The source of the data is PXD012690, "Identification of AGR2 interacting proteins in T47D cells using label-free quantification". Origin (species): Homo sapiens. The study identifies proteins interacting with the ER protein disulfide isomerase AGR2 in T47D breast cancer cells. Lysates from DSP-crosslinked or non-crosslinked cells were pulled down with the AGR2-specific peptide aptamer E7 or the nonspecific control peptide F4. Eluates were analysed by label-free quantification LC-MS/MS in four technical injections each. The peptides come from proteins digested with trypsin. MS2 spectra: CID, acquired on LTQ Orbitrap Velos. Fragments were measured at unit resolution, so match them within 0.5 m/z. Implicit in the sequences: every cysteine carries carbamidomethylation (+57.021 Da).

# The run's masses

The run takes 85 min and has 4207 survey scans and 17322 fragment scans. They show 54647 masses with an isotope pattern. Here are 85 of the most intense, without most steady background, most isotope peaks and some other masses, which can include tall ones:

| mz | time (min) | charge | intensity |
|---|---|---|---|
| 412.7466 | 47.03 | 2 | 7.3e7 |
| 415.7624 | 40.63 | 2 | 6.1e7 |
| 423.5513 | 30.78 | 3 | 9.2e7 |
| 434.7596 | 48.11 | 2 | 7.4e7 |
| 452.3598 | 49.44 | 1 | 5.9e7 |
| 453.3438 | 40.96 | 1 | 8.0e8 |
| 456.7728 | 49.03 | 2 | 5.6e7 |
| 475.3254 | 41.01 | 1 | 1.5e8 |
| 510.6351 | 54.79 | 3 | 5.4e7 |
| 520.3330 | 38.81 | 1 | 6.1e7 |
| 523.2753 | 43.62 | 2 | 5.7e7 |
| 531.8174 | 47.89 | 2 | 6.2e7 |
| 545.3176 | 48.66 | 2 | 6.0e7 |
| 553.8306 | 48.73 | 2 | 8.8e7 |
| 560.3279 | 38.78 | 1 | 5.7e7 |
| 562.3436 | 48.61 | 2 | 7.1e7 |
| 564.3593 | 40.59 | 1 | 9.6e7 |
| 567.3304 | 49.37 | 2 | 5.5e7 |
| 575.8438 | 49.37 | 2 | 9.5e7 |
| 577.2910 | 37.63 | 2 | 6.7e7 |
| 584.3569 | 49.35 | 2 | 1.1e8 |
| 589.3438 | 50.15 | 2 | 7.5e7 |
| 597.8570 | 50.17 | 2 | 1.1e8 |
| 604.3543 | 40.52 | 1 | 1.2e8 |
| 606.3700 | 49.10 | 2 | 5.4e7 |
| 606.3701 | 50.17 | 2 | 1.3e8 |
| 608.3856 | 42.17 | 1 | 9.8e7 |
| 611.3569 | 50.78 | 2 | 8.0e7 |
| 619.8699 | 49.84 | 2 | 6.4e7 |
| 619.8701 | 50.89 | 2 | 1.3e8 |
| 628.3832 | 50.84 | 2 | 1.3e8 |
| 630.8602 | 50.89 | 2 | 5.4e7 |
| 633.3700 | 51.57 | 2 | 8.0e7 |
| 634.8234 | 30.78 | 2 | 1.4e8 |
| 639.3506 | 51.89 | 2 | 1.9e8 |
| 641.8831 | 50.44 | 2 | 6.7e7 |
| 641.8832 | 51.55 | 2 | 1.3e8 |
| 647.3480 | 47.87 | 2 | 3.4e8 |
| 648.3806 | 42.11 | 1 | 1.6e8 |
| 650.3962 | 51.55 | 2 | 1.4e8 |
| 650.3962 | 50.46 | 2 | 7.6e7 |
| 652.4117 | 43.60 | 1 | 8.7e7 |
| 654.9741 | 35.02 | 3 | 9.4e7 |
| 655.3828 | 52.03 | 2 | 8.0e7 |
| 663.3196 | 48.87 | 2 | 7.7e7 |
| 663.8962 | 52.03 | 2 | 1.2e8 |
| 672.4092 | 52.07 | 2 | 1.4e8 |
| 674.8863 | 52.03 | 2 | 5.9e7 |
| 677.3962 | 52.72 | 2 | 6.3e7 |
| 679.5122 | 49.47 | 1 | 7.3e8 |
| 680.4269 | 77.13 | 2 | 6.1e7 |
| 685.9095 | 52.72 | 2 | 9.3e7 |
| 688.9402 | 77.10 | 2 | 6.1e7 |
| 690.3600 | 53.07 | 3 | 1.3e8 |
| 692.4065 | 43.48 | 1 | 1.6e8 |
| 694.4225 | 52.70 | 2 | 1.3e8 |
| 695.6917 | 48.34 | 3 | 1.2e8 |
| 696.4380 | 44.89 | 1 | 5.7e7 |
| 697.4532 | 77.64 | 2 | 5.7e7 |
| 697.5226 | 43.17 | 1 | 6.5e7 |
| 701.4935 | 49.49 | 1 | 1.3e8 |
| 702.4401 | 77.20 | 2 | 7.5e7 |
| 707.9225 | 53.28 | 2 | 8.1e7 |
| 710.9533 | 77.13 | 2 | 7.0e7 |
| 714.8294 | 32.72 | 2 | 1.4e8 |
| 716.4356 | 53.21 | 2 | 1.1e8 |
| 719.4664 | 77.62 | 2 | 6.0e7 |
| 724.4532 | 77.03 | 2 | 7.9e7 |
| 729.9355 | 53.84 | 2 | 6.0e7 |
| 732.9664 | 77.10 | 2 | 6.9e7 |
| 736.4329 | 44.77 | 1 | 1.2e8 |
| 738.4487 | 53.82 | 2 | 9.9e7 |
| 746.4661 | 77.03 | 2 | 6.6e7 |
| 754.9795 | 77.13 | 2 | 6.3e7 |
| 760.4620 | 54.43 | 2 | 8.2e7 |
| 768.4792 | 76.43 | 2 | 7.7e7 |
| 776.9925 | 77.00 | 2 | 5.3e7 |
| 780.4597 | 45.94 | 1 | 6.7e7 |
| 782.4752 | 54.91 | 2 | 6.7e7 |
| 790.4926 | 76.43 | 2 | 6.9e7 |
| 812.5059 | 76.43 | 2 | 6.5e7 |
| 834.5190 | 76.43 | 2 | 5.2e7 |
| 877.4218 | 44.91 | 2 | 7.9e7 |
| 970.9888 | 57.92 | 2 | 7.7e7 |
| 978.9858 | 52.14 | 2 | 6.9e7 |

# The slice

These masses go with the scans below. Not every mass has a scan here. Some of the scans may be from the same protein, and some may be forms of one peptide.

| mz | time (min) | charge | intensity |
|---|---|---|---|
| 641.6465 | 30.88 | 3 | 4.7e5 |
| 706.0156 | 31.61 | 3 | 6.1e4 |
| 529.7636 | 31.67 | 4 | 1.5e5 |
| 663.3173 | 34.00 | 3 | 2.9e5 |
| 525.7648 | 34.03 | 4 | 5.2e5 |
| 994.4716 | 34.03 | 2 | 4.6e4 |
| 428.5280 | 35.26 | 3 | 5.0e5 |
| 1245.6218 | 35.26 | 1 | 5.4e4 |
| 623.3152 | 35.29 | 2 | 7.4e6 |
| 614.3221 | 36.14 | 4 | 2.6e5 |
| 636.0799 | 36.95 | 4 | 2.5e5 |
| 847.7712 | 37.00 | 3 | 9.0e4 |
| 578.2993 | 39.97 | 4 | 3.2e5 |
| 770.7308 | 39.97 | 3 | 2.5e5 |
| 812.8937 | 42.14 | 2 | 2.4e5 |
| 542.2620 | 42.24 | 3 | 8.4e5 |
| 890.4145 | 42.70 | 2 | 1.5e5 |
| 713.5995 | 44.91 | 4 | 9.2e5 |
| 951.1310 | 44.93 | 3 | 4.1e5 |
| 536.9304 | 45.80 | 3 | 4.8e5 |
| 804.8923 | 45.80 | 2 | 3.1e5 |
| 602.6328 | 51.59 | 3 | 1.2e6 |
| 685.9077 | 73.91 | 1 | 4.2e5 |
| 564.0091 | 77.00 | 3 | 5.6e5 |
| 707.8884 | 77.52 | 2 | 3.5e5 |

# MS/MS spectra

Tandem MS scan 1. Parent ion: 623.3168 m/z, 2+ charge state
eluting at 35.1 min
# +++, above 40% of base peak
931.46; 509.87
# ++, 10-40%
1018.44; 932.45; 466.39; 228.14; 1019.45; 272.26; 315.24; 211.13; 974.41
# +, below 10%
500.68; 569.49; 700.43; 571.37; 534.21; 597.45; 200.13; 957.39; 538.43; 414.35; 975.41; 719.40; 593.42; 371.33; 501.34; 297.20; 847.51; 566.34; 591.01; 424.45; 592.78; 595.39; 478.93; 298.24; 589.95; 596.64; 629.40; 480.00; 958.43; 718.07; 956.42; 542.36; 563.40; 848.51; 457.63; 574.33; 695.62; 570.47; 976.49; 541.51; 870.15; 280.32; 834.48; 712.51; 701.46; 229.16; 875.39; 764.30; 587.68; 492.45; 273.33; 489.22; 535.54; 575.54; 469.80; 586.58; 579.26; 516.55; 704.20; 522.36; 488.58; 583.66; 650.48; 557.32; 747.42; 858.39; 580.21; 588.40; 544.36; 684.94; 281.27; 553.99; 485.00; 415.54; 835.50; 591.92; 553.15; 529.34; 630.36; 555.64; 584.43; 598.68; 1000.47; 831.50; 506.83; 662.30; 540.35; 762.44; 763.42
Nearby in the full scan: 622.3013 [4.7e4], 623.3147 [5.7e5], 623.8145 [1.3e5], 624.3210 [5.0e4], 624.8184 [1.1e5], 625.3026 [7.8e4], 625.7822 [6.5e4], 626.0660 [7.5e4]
Candidate: NLSPDGQYVPR (confidence 99%)
Fragment annotation:
a2 200.13
b2-NH3 211.13
b2 228.14
y2 272.26
b3-H2O 297.20
b3 315.24
y3 371.33
y8²⁺ 466.39
y9-H2O²⁺ 500.68
y9²⁺ 509.87
y4 534.21
y6 719.40
y7 834.48
y7 isotope 835.50
y8 931.46
y8 isotope 932.45
b9-H2O 956.42
b9-NH3 957.39
b9-NH3 isotope 958.43
b9 974.41
b9 isotope 975.41
y9 1018.44
y9 isotope 1019.45

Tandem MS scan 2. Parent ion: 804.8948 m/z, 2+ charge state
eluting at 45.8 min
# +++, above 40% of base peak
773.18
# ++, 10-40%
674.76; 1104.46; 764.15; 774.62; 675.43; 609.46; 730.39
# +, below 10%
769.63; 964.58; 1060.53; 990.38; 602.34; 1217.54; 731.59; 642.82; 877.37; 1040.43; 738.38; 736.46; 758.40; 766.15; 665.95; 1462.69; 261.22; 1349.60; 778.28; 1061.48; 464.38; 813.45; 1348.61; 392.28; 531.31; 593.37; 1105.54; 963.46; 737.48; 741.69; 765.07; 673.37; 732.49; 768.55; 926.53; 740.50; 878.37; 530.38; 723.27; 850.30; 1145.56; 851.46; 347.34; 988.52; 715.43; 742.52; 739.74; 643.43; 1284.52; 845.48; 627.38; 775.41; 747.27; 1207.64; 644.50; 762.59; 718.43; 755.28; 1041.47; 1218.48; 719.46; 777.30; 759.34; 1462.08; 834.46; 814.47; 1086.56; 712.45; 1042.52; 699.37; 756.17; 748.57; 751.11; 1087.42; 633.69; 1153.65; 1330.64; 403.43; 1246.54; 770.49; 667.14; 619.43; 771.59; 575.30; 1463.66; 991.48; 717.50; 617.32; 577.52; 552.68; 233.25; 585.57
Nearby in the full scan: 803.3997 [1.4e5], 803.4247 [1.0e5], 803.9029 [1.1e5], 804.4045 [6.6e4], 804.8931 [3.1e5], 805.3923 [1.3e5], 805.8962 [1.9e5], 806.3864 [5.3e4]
Candidate: FIMLNLM[Oxidation]HETTDK (confidence 99%)
Fragment annotation:
a2 233.25
b2 261.22
b3 392.28
y4 464.38
y5-H2O 575.30
y5 593.37
b5-NH3 602.34
y10²⁺ 609.46
b5 619.43
y11²⁺ or b11²⁺ 674.76
b6-NH3 715.43
y6 730.39
y7 877.37
y7 isotope 878.37
a8 988.52
y8 990.38
y8 isotope 991.48
y9-H2O 1086.56
y9 1104.46
y9 isotope 1105.54
b9 1145.56
y10 1217.54
y10 isotope 1218.48
b10 1246.54
y11 1348.61
b12 1462.69
b12 isotope 1463.66

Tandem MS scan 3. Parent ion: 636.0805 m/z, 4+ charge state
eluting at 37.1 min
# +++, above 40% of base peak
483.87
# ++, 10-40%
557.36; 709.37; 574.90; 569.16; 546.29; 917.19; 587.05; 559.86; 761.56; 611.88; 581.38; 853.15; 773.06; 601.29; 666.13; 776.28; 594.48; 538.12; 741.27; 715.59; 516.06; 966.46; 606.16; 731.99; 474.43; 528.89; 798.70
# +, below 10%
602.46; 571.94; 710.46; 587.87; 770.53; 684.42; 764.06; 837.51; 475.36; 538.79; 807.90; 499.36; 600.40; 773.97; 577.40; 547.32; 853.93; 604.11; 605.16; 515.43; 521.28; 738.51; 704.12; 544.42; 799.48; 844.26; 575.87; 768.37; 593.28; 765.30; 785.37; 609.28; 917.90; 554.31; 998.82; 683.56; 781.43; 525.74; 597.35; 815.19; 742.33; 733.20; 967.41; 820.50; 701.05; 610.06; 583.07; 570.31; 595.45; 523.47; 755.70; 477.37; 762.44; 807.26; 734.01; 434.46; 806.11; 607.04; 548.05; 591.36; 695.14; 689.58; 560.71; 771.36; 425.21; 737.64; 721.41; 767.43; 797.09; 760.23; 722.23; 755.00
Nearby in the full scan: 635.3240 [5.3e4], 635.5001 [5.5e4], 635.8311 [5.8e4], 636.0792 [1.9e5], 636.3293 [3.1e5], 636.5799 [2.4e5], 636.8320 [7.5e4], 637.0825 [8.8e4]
Candidate: SKKPLM[Oxidation]VIHHLEDCQYSQALK (confidence 99%)
Fragment annotation:
y5 546.29
y5 isotope 547.32
b5 554.31
b14³⁺ 569.16
b10²⁺ 594.48
b6-NH3 684.42
y6 709.37
y6 isotope 710.46
b12²⁺ 715.59
b13-H2O²⁺ 764.06
b13²⁺ 773.06
y19³⁺ 776.28
y7 837.51
b14²⁺ 853.15
b15²⁺ 917.19

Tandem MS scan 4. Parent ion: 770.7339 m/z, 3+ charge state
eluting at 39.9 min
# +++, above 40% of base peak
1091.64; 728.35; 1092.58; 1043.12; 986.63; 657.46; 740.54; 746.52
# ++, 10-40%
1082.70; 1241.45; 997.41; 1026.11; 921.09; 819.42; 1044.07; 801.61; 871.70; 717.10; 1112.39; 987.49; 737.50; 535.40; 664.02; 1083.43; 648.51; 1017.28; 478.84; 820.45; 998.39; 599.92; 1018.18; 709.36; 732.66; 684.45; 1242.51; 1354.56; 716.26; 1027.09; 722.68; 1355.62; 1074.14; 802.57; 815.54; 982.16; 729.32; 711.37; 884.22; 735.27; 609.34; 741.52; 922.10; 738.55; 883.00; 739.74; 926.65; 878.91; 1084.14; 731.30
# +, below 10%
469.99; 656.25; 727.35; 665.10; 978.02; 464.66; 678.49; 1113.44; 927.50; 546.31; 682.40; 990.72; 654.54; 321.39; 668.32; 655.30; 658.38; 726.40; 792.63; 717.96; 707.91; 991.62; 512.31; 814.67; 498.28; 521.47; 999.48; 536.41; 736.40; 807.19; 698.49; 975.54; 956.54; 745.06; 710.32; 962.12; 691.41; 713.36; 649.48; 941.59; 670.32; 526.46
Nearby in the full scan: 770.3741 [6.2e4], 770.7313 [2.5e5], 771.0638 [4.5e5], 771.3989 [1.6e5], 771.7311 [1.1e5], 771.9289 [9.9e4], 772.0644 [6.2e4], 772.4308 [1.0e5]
Relative to scan 3, this peptide measures about 231.11 Da lighter. The peaks in common include that scan's y5 and y6. Moved by the same mass, divided by the ion's charge: that scan's b10²⁺ to 478.84 (b8²⁺ here), b12²⁺ to 599.92 (b10²⁺ here), b13²⁺ to 657.46 (b11²⁺ here), b15²⁺ to 801.61 (b13²⁺ here).
Candidate: KPLMVIHHLEDCQYSQALK (confidence 99%)
Fragment annotation:
b8²⁺ 478.84
b9-H2O²⁺ 526.46
b9²⁺ 535.40
y5 546.31
b10²⁺ 599.92
b11²⁺ 657.46
b6 682.40
y6-H2O 691.41
y6 709.36
y6 isotope 710.32
y18³⁺ or b12-H2O²⁺ 728.35
b12²⁺ or y12-H2O²⁺ 737.50
y12²⁺ 746.52
b13²⁺ 801.61
y13²⁺ 814.67
b7 819.42
b7 isotope 820.45
y14²⁺ 871.70
b14²⁺ 883.00
y15²⁺ 921.09
b15²⁺ 926.65
b8 956.54
y16²⁺ 986.63
b16²⁺ 990.72
y8 997.41
y8 isotope 998.39
b17²⁺ 1026.11
y17²⁺ 1043.12
b18²⁺ 1082.70
y18²⁺ 1091.64
y9 1112.39
y9 isotope 1113.44
y10 1241.45
y10 isotope 1242.51
y11 1354.56
y11 isotope 1355.62

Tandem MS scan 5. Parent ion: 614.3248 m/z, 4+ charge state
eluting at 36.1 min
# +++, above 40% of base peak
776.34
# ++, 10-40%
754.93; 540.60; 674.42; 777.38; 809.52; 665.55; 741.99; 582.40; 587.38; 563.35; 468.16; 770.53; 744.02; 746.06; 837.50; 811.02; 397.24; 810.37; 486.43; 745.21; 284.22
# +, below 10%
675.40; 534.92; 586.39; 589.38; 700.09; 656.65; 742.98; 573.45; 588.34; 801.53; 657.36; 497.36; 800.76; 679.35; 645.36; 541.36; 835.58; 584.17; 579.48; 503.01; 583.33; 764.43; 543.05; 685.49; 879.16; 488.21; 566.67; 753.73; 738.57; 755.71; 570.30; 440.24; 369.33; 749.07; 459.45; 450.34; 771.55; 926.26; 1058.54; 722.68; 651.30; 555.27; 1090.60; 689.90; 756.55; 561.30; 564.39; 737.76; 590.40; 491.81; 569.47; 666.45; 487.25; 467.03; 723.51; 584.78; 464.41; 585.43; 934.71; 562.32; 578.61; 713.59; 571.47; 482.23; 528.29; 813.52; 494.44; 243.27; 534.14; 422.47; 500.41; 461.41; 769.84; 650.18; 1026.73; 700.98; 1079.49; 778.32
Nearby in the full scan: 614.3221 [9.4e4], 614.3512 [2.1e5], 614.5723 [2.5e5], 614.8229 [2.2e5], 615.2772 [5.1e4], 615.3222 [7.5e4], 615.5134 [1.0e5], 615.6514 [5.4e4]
Candidate: KPLM[Oxidation]VIHHLEDCQYSQALKK (confidence 99%)
Fragment annotation:
y4 459.45
b4 486.43
b4 isotope 487.25
y9²⁺ 563.35
b5 585.43
y14³⁺ 586.39
y5 587.38
y5 isotope 588.34
y6-NH3 or y16³⁺ 657.36
b11²⁺ 665.55
y6 674.42
y6 isotope 675.40
y12²⁺ 741.99
y18³⁺ 744.02
y19³⁺ 776.34
b13²⁺ 809.52
b7 835.58
y7 837.50

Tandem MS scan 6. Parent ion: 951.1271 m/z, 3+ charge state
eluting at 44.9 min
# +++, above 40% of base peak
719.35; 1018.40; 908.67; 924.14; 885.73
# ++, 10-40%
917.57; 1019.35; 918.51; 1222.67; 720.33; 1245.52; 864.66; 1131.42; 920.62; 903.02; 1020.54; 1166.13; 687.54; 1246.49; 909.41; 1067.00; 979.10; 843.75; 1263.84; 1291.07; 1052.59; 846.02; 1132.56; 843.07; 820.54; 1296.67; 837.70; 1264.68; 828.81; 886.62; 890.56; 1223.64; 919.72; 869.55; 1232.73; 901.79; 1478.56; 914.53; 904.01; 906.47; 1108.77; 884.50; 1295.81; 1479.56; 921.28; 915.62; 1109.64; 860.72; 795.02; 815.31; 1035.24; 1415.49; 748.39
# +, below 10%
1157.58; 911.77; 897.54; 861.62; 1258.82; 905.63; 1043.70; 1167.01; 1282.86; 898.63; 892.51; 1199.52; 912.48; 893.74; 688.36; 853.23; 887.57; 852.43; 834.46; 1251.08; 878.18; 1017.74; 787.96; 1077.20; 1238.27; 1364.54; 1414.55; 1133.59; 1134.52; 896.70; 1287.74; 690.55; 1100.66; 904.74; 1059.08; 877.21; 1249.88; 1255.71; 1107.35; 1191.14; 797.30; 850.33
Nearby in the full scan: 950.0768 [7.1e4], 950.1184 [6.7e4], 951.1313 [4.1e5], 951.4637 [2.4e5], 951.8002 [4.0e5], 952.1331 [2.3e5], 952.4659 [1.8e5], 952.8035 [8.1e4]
Against scan 1, the neutral mass is about 1605.74 Da heavier. Recurring here: that scan's y6, y7 and y9.
Candidate: FIM[Oxidation]LNLM[Oxidation]HETTDKNLSPDGQYVPR (confidence 99%)
Fragment annotation:
y12²⁺ 687.54
y6 719.35
y6 isotope 720.33
b6 748.39
y7 834.46
y15²⁺ 846.02
y22³⁺ 864.66
b7-H2O 877.21
b15²⁺ 917.57
y17²⁺ 979.10
y9 1018.40
y9 isotope 1019.35
y18²⁺ 1052.59
b18²⁺ 1067.00
y10 1131.42
y10 isotope 1132.56
y20²⁺ 1166.13
y21²⁺ 1222.67
y11 1245.52
y11 isotope 1246.49
b12 1478.56
b12 isotope 1479.56

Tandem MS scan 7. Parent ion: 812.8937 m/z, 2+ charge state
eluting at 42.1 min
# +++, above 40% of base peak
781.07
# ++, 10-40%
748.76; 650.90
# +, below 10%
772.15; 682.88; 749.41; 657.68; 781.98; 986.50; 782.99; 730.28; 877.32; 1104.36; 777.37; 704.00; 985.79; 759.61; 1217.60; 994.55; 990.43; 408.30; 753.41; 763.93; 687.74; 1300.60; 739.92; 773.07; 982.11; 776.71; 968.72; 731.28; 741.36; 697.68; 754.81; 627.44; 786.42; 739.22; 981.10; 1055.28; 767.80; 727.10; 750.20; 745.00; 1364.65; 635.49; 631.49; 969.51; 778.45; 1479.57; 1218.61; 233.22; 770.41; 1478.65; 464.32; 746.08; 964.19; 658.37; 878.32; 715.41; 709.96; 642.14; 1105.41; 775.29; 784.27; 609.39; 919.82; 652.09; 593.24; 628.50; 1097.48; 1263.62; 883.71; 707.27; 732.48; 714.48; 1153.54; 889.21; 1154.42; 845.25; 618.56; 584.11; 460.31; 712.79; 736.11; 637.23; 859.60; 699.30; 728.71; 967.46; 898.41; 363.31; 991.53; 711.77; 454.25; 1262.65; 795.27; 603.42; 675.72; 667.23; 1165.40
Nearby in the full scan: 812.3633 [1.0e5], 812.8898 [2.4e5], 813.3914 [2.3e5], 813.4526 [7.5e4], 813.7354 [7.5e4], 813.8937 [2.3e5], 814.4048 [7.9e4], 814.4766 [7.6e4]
Relative to scan 2, this peptide measures about 16.00 Da heavier. The peaks in common include that scan's y8, y9 and y10. Moved by the same mass: scan 2's b3 to 408.30.
Candidate: FIM[Oxidation]LNLM[Oxidation]HETTDK (confidence 99%)
Fragment annotation:
b3 408.30
y11²⁺ 682.88
y8 990.43
y8 isotope 991.53
y9 1104.36
y9 isotope 1105.41
y10 1217.60
y10 isotope 1218.61

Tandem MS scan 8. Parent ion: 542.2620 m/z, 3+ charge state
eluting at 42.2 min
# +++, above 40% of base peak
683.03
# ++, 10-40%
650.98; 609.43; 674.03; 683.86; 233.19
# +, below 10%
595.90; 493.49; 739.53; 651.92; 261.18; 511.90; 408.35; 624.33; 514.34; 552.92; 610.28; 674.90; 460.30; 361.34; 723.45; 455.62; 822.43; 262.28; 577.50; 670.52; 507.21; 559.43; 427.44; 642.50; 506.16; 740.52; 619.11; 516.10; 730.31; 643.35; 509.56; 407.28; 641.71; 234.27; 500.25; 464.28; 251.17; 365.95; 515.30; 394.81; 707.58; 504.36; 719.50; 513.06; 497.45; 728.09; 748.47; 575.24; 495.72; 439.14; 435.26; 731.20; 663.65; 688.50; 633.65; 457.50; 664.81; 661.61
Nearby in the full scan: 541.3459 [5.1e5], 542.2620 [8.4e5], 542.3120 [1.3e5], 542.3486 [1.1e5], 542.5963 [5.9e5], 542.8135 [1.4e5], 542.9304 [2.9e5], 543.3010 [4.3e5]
Compared with scan 2, this peptide measures about 15.99 Da heavier. Recurring here: scan 2's b2 and y10²⁺. Moved by the same mass: that scan's b3 to 408.35.
Candidate: FIM[Oxidation]LNLM[Oxidation]HETTDK (confidence 99%)
Fragment annotation:
b2 261.18
b3 408.35
y9²⁺ 552.92
y10²⁺ 609.43
y11²⁺ 683.03
y12²⁺ 739.53

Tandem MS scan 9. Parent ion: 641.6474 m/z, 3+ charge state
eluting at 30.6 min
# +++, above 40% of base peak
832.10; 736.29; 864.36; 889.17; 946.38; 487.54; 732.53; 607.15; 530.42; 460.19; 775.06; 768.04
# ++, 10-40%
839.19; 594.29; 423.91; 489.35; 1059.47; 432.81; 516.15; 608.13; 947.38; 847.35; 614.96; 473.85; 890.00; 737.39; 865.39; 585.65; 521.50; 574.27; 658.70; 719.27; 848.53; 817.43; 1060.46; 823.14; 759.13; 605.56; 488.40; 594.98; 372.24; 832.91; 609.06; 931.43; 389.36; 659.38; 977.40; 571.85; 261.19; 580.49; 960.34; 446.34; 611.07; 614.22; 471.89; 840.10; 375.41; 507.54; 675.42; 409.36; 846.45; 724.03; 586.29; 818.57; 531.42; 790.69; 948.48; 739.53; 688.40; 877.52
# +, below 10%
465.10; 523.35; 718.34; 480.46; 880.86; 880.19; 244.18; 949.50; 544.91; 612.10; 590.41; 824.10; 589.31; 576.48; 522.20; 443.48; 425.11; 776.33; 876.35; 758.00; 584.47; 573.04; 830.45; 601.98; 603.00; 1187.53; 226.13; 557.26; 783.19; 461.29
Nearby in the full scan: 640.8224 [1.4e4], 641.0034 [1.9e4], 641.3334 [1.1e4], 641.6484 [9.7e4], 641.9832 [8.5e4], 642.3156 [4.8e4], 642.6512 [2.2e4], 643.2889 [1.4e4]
Candidate: KVFAQNEEIQEM[Oxidation]AQNK (confidence 99%)
Fragment annotation:
y2 261.19
b7²⁺ 409.36
y7²⁺ 432.81
y4 460.19
y4 isotope 461.29
b8²⁺ 473.85
y8²⁺ 489.35
b9²⁺ 530.42
b5-NH3 557.26
b5 574.27
b10²⁺ 594.29
y5 607.15
y5 isotope 608.13
b11²⁺ 658.70
y11²⁺ 675.42
b6 688.40
y6-NH3 719.27
b12²⁺ 732.53
y6 736.29
y6 isotope 737.39
y12²⁺ 739.53
b13²⁺ 768.04
y13²⁺ 775.06
b7 817.43
b7 isotope 818.57
b14²⁺ 832.10
y7 864.36
y7 isotope 865.39
b15²⁺ 889.17
b8 946.38
b8 isotope 947.38
y8 977.40
b9 1059.47
b9 isotope 1060.46
b10 1187.53

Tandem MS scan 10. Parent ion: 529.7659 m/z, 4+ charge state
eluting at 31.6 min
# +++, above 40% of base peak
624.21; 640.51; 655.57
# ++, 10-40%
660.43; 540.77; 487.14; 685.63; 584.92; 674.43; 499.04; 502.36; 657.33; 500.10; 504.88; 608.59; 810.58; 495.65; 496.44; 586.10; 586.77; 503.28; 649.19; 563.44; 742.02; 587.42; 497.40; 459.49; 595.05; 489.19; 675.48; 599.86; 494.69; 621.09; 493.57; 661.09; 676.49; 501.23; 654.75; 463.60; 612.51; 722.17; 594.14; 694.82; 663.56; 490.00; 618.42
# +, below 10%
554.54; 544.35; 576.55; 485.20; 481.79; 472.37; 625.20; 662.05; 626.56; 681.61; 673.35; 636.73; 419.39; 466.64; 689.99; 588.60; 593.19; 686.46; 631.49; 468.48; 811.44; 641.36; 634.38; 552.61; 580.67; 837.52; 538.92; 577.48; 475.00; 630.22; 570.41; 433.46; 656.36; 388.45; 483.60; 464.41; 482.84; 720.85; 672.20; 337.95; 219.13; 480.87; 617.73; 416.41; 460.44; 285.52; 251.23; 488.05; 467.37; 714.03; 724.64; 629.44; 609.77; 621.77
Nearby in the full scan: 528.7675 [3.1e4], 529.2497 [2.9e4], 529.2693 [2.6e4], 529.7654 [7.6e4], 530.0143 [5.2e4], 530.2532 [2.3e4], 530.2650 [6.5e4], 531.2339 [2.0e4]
Compared with scan 5, the neutral mass is about 338.24 Da lighter. Shared peaks include that scan's y4, y5, y6, y7, y9²⁺ and y12²⁺. Shifted by that mass, divided by the ion's charge: that scan's b13²⁺ to 640.51 (b10²⁺ here).
Candidate: M[Oxidation]VIHHLEDCQYSQALKK (confidence 99%)
Fragment annotation:
a2 219.13
y3 388.45
y4 459.49
y4 isotope 460.44
b8-H2O²⁺ 487.14
y13³⁺ 540.77
y9²⁺ 563.44
y5-NH3 570.41
y5 587.42
y5 isotope 588.60
y10²⁺ 621.09
y15³⁺ 624.21
b5 634.38
b10²⁺ 640.51
y6 674.43
y6 isotope 675.48
y11²⁺ 685.63
y12²⁺ 742.02
y13²⁺ 810.58
y7 837.52

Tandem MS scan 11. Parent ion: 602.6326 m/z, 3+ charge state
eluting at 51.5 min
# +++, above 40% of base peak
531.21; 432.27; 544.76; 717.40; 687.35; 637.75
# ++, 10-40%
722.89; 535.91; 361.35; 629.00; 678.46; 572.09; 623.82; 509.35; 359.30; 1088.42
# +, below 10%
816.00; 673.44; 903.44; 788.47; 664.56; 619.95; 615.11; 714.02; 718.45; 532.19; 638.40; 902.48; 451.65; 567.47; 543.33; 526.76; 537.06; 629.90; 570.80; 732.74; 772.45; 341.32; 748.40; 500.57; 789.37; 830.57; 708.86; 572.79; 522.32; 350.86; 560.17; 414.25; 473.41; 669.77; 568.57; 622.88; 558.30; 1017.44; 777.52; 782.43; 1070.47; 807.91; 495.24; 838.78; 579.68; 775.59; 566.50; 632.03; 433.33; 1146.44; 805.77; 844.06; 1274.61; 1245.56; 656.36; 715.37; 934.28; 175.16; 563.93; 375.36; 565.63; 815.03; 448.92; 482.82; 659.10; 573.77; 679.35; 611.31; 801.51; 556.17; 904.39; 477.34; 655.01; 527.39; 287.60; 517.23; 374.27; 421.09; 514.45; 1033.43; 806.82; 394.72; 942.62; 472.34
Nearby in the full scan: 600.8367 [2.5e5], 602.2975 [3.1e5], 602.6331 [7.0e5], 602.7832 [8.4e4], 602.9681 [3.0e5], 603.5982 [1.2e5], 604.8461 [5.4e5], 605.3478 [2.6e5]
Candidate: YLCIPAADSPSQNLTR (confidence 90%)
Fragment annotation:
y1 175.16
y9²⁺ 509.35
b10-H2O²⁺ or y10-H2O²⁺ 535.91
y10²⁺ or b10²⁺ 544.76
y11-NH3²⁺ 572.09
y12-H2O²⁺ 619.95
y12²⁺ 629.00
y8 902.48
y9 1017.44
b10 or y10 1088.42

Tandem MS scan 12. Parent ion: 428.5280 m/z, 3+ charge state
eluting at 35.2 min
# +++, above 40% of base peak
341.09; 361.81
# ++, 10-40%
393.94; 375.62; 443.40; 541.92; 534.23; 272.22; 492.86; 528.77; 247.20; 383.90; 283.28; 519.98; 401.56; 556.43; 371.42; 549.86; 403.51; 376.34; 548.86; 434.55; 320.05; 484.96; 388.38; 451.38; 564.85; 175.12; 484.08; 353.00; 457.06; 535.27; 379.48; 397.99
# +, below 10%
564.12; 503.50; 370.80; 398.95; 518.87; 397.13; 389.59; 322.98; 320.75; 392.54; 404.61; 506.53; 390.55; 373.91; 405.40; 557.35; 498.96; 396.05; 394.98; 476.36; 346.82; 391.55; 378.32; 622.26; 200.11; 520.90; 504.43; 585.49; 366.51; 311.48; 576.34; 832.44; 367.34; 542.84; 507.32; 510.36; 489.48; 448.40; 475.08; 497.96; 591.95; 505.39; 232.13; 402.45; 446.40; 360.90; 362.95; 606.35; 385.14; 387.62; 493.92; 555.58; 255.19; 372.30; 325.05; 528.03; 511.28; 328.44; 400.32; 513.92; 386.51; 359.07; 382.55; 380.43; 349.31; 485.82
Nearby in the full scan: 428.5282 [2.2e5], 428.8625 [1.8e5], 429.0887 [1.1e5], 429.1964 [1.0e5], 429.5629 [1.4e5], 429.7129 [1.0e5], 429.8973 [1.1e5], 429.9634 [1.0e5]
Relative to scan 1, this peptide measures about 37.94 Da heavier. Recurring here: scan 1's y2, y3 and y4. Moved by the same mass, divided by the ion's charge: scan 1's y9²⁺ to 528.77.
Candidate: NLSPDGQYVPR and a calcium ion in place of two protons (+37.947 Da), position not fixed by the fragments (confidence 90%)
Fragment annotation:
y1 175.12
y2 272.22
b5²⁺ 283.28
y3 371.42
y3 isotope 372.30
b7²⁺ 375.62
y9²⁺ 528.77
y4 534.23
y4 isotope 535.27
b6 622.26

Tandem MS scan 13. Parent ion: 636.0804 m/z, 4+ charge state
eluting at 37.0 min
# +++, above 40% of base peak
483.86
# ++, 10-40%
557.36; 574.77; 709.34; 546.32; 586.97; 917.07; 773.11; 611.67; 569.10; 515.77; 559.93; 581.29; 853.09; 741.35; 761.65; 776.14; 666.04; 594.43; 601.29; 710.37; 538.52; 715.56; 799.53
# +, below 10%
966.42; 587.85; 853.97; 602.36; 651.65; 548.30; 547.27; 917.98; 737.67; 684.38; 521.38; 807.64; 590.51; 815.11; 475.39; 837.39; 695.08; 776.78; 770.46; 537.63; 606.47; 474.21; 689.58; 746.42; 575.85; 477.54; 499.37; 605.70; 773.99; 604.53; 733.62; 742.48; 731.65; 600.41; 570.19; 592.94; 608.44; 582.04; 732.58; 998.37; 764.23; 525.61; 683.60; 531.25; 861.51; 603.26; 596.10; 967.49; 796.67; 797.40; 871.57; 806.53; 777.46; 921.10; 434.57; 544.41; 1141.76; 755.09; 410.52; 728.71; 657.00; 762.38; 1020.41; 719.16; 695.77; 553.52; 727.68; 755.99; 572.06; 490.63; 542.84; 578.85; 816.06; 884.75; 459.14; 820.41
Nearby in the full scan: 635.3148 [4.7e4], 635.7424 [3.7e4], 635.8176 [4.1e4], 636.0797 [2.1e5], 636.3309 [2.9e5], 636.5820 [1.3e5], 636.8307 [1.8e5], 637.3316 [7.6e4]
Same precursor as scan 3 and at about the same time. The peaks in common include that scan's b13²⁺, b14²⁺, b14³⁺, b15²⁺, y5, y6, y7 and y19³⁺.
Candidate: SKKPLM[Oxidation]VIHHLEDCQYSQALK (confidence 99%)
Fragment annotation:
b13³⁺ 515.77
y5 546.32
y5 isotope 547.27
b14³⁺ 569.10
y14³⁺ 581.29
b10²⁺ 594.43
y6 709.34
y6 isotope 710.37
b12²⁺ 715.56
b19³⁺ 761.65
b13²⁺ 773.11
y19³⁺ 776.14
y7 837.39
b14²⁺ 853.09
b15²⁺ 917.07

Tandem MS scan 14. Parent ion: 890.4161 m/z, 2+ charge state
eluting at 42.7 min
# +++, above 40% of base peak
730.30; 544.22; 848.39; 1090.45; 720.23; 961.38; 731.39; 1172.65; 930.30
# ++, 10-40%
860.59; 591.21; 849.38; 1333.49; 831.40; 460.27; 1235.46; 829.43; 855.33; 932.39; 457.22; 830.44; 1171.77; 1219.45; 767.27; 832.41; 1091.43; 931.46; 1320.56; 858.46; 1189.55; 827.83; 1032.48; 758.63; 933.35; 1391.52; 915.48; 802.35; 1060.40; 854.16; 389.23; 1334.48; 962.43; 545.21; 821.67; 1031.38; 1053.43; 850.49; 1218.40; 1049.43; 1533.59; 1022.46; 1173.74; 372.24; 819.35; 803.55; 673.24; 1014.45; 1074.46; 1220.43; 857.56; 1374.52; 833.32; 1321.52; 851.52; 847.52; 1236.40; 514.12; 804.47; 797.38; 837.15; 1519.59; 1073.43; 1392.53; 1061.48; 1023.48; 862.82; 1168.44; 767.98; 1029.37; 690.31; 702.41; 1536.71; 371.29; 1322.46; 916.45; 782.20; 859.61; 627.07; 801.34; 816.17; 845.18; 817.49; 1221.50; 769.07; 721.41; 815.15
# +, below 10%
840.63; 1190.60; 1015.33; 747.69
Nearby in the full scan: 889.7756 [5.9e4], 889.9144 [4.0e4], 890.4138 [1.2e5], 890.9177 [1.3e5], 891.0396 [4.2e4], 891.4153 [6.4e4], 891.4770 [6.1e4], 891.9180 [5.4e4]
Candidate: VFAQ[Deamidated]NEEIQEMAQNK (confidence 80%); or VFAQN[Deamidated]EEIQEMAQNK (confidence 10%)
Localization is not certain.
Fragment annotation for the first candidate:
y3 389.23
y4 460.27
b5-NH3 544.22
b5-NH3 isotope 545.21
y5 591.21
b6-NH3 673.24
b6 690.31
y6 720.23
y6 isotope 721.41
y13²⁺ 767.27
b7-H2O 801.34
b7 819.35
y7 848.39
y7 isotope 849.38
b8 932.39
b8 isotope 933.35
y8 961.38
y8 isotope 962.43
b9 1060.40
b9 isotope 1061.48
y9-NH3 1073.43
y9 1090.45
y9 isotope 1091.43
b10 1189.55
b10 isotope 1190.60
y10 1219.45
y10 isotope 1220.43
b11 1320.56
b11 isotope 1321.52
y11 1333.49
y11 isotope 1334.48
b12-NH3 1374.52
b12 1391.52
b12 isotope 1392.53
b13 1519.59
y13 1533.59

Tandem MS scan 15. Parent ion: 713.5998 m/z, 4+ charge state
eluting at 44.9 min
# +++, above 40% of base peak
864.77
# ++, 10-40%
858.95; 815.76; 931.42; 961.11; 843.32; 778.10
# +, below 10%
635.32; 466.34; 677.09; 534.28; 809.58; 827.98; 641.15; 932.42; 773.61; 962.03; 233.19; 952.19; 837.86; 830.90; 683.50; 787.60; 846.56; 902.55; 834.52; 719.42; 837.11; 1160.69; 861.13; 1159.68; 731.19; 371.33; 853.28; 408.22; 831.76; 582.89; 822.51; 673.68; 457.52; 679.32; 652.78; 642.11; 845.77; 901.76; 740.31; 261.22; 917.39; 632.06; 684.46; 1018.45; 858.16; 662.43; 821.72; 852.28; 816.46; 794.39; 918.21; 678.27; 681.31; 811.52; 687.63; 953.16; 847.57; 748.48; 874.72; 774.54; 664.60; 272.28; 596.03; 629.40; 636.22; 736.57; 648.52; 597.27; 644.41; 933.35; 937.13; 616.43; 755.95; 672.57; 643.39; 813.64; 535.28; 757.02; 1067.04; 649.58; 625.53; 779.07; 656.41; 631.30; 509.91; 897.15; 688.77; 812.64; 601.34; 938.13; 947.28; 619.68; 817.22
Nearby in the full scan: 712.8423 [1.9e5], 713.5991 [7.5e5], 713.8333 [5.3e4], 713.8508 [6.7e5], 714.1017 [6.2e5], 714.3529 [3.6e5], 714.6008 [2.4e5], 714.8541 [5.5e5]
Same neutral mass as scan 6, at another charge and at about the same time. The peaks in common include scan 6's b15²⁺, y6, y7, y9 and y22³⁺.
Candidate: FIM[Oxidation]LNLM[Oxidation]HETTDKNLSPDGQYVPR (confidence 99%)
Fragment annotation:
a2 233.19
b2 261.22
y3 371.33
b3 408.22
y8²⁺ 466.34
y4 534.28
y4 isotope 535.28
b5 635.32
b5 isotope 636.22
y5 662.43
y6 719.42
y20³⁺ 778.10
y21³⁺ 815.76
y7 834.52
y22³⁺ 864.77
b15²⁺ 917.39
y8 931.42
y8 isotope 932.42
b16²⁺ 961.11
y9 1018.45
b20²⁺ 1159.68

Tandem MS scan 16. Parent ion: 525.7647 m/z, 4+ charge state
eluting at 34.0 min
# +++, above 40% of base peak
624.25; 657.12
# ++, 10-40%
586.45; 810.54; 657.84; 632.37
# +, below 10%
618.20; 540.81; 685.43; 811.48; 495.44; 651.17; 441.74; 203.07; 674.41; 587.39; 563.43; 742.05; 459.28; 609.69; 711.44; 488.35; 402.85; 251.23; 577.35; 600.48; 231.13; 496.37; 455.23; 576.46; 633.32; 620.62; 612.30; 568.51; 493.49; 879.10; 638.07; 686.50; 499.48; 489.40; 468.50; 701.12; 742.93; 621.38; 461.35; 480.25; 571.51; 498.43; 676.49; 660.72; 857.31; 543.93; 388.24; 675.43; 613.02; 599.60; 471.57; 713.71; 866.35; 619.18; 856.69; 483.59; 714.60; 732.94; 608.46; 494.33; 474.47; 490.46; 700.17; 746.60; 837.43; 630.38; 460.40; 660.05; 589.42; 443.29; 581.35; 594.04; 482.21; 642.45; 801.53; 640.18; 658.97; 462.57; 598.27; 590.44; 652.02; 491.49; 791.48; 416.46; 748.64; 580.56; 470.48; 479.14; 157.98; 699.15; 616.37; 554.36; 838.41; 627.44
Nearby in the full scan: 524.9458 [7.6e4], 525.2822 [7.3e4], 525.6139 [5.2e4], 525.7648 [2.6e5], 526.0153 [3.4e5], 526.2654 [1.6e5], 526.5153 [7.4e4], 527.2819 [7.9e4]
Relative to scan 10, the neutral mass is about 16.00 Da lighter. Shared peaks include that scan's y3, y4, y6, y13²⁺ and y15³⁺. Moved by the same mass, divided by the ion's charge: scan 10's b5 to 618.20, b10²⁺ to 632.37.
Candidate: MVIHHLEDCQYSQALKK (confidence 99%)
Fragment annotation:
a2 203.07
b2 231.13
y3 388.24
y4 459.28
y4 isotope 460.40
y14³⁺ 586.45
b5 618.20
b5 isotope 619.18
y15³⁺ 624.25
b10²⁺ 632.37
y16³⁺ 657.12
y6 674.41
y6 isotope 675.43
y13²⁺ 810.54

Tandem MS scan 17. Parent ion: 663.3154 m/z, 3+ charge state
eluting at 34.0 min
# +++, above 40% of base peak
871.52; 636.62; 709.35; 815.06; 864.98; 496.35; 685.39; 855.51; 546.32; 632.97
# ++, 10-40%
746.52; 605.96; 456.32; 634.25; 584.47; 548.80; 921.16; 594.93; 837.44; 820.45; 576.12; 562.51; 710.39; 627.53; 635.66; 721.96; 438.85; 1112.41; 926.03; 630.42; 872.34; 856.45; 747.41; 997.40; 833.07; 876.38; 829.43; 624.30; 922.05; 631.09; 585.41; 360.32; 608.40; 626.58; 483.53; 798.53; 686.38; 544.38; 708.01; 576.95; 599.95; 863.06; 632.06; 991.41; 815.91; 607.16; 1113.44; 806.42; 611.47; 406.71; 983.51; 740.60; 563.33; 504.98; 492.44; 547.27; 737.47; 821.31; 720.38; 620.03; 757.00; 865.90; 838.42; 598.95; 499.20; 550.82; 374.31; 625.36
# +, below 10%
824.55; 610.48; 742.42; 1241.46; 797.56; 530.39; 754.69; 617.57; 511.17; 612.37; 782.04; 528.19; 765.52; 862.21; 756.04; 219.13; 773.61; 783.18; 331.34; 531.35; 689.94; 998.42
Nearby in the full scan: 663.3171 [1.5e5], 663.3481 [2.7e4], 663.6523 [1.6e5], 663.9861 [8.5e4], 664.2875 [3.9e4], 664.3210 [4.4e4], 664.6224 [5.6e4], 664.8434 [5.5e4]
Relative to scan 10, the neutral mass is about 128.11 Da lighter. Recurring here: that scan's b5. Moved by the same mass, divided by the ion's charge: scan 10's y6 to 546.32 (y5 here), y7 to 709.35 (y6 here), y9²⁺ to 499.20 (y8²⁺ here), y13²⁺ to 746.52 (y12²⁺ here).
Candidate: M[Oxidation]VIHHLEDCQYSQALK (confidence 99%)
Fragment annotation:
a2 219.13
y3 or b8³⁺ 331.34
b3 360.32
b6²⁺ 374.31
b7²⁺ 438.85
b8²⁺ 496.35
y8²⁺ 499.20
y5 546.32
y5 isotope 547.27
b5 634.25
y6 709.35
y6 isotope 710.39
b11²⁺ 721.96
y12²⁺ 746.52
b12²⁺ 765.52
y13²⁺ 815.06
y7-NH3 or b13-H2O²⁺ 820.45
b13²⁺ 829.43
y7 837.44
y7 isotope 838.42
b14²⁺ 864.98
y14²⁺ 871.52
b7 876.38
y15²⁺ 921.16
b8 991.41
y8 997.40
y8 isotope 998.42
y9 1112.41
y9 isotope 1113.44
y10 1241.46

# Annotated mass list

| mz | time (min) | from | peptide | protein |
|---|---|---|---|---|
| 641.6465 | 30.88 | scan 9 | KVFAQNEEIQEM[Oxidation]AQNK | AGR3 |
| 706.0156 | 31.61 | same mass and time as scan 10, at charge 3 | M[Oxidation]VIHHLEDCQYSQALKK | AGR3 |
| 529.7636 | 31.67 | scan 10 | M[Oxidation]VIHHLEDCQYSQALKK | AGR3 |
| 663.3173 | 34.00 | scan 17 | M[Oxidation]VIHHLEDCQYSQALK | AGR3 |
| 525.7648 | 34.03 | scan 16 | MVIHHLEDCQYSQALKK | AGR3 |
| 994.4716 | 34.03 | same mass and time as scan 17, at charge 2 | M[Oxidation]VIHHLEDCQYSQALK | AGR3 |
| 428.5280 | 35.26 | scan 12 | NLSPDGQYVPR with a calcium ion in place of two protons (+37.947 Da); the site is not settled | AGR3 |
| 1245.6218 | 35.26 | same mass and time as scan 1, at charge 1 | NLSPDGQYVPR | AGR3 |
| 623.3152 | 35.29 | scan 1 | NLSPDGQYVPR | AGR3 |
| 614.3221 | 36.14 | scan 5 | KPLM[Oxidation]VIHHLEDCQYSQALKK | AGR3 |
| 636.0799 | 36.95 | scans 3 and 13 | SKKPLM[Oxidation]VIHHLEDCQYSQALK | AGR3 |
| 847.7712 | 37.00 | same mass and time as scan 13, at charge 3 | SKKPLM[Oxidation]VIHHLEDCQYSQALK | AGR3 |
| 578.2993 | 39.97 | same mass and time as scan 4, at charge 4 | KPLMVIHHLEDCQYSQALK | AGR3 |
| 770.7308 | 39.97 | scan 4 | KPLMVIHHLEDCQYSQALK | AGR3 |
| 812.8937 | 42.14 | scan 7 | FIM[Oxidation]LNLM[Oxidation]HETTDK | AGR3 |
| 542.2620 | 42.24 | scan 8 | FIM[Oxidation]LNLM[Oxidation]HETTDK | AGR3 |
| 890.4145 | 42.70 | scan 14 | VFAQ[Deamidated]NEEIQEMAQNK (site uncertain) | AGR3 |
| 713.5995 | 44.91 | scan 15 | FIM[Oxidation]LNLM[Oxidation]HETTDKNLSPDGQYVPR | AGR3 |
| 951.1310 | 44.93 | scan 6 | FIM[Oxidation]LNLM[Oxidation]HETTDKNLSPDGQYVPR | AGR3 |
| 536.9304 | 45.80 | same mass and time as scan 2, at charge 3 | FIMLNLM[Oxidation]HETTDK | AGR3 |
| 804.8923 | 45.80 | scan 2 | FIMLNLM[Oxidation]HETTDK | AGR3 |
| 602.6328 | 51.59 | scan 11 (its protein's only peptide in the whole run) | YLCIPAADSPSQNLTR | DUSP22 (rests on one peptide) |
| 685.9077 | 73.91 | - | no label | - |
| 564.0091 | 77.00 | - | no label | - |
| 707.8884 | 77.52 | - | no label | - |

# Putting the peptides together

- Scans 1, 2, 3, 4, 5, 6, 7, 8, 9, 10, 12, 13, 14, 15, 16 and 17: 10 peptides of Anterior gradient protein 3 (AGR3, Q8TD06). These scans cover residues 58-118 of its 166 residues.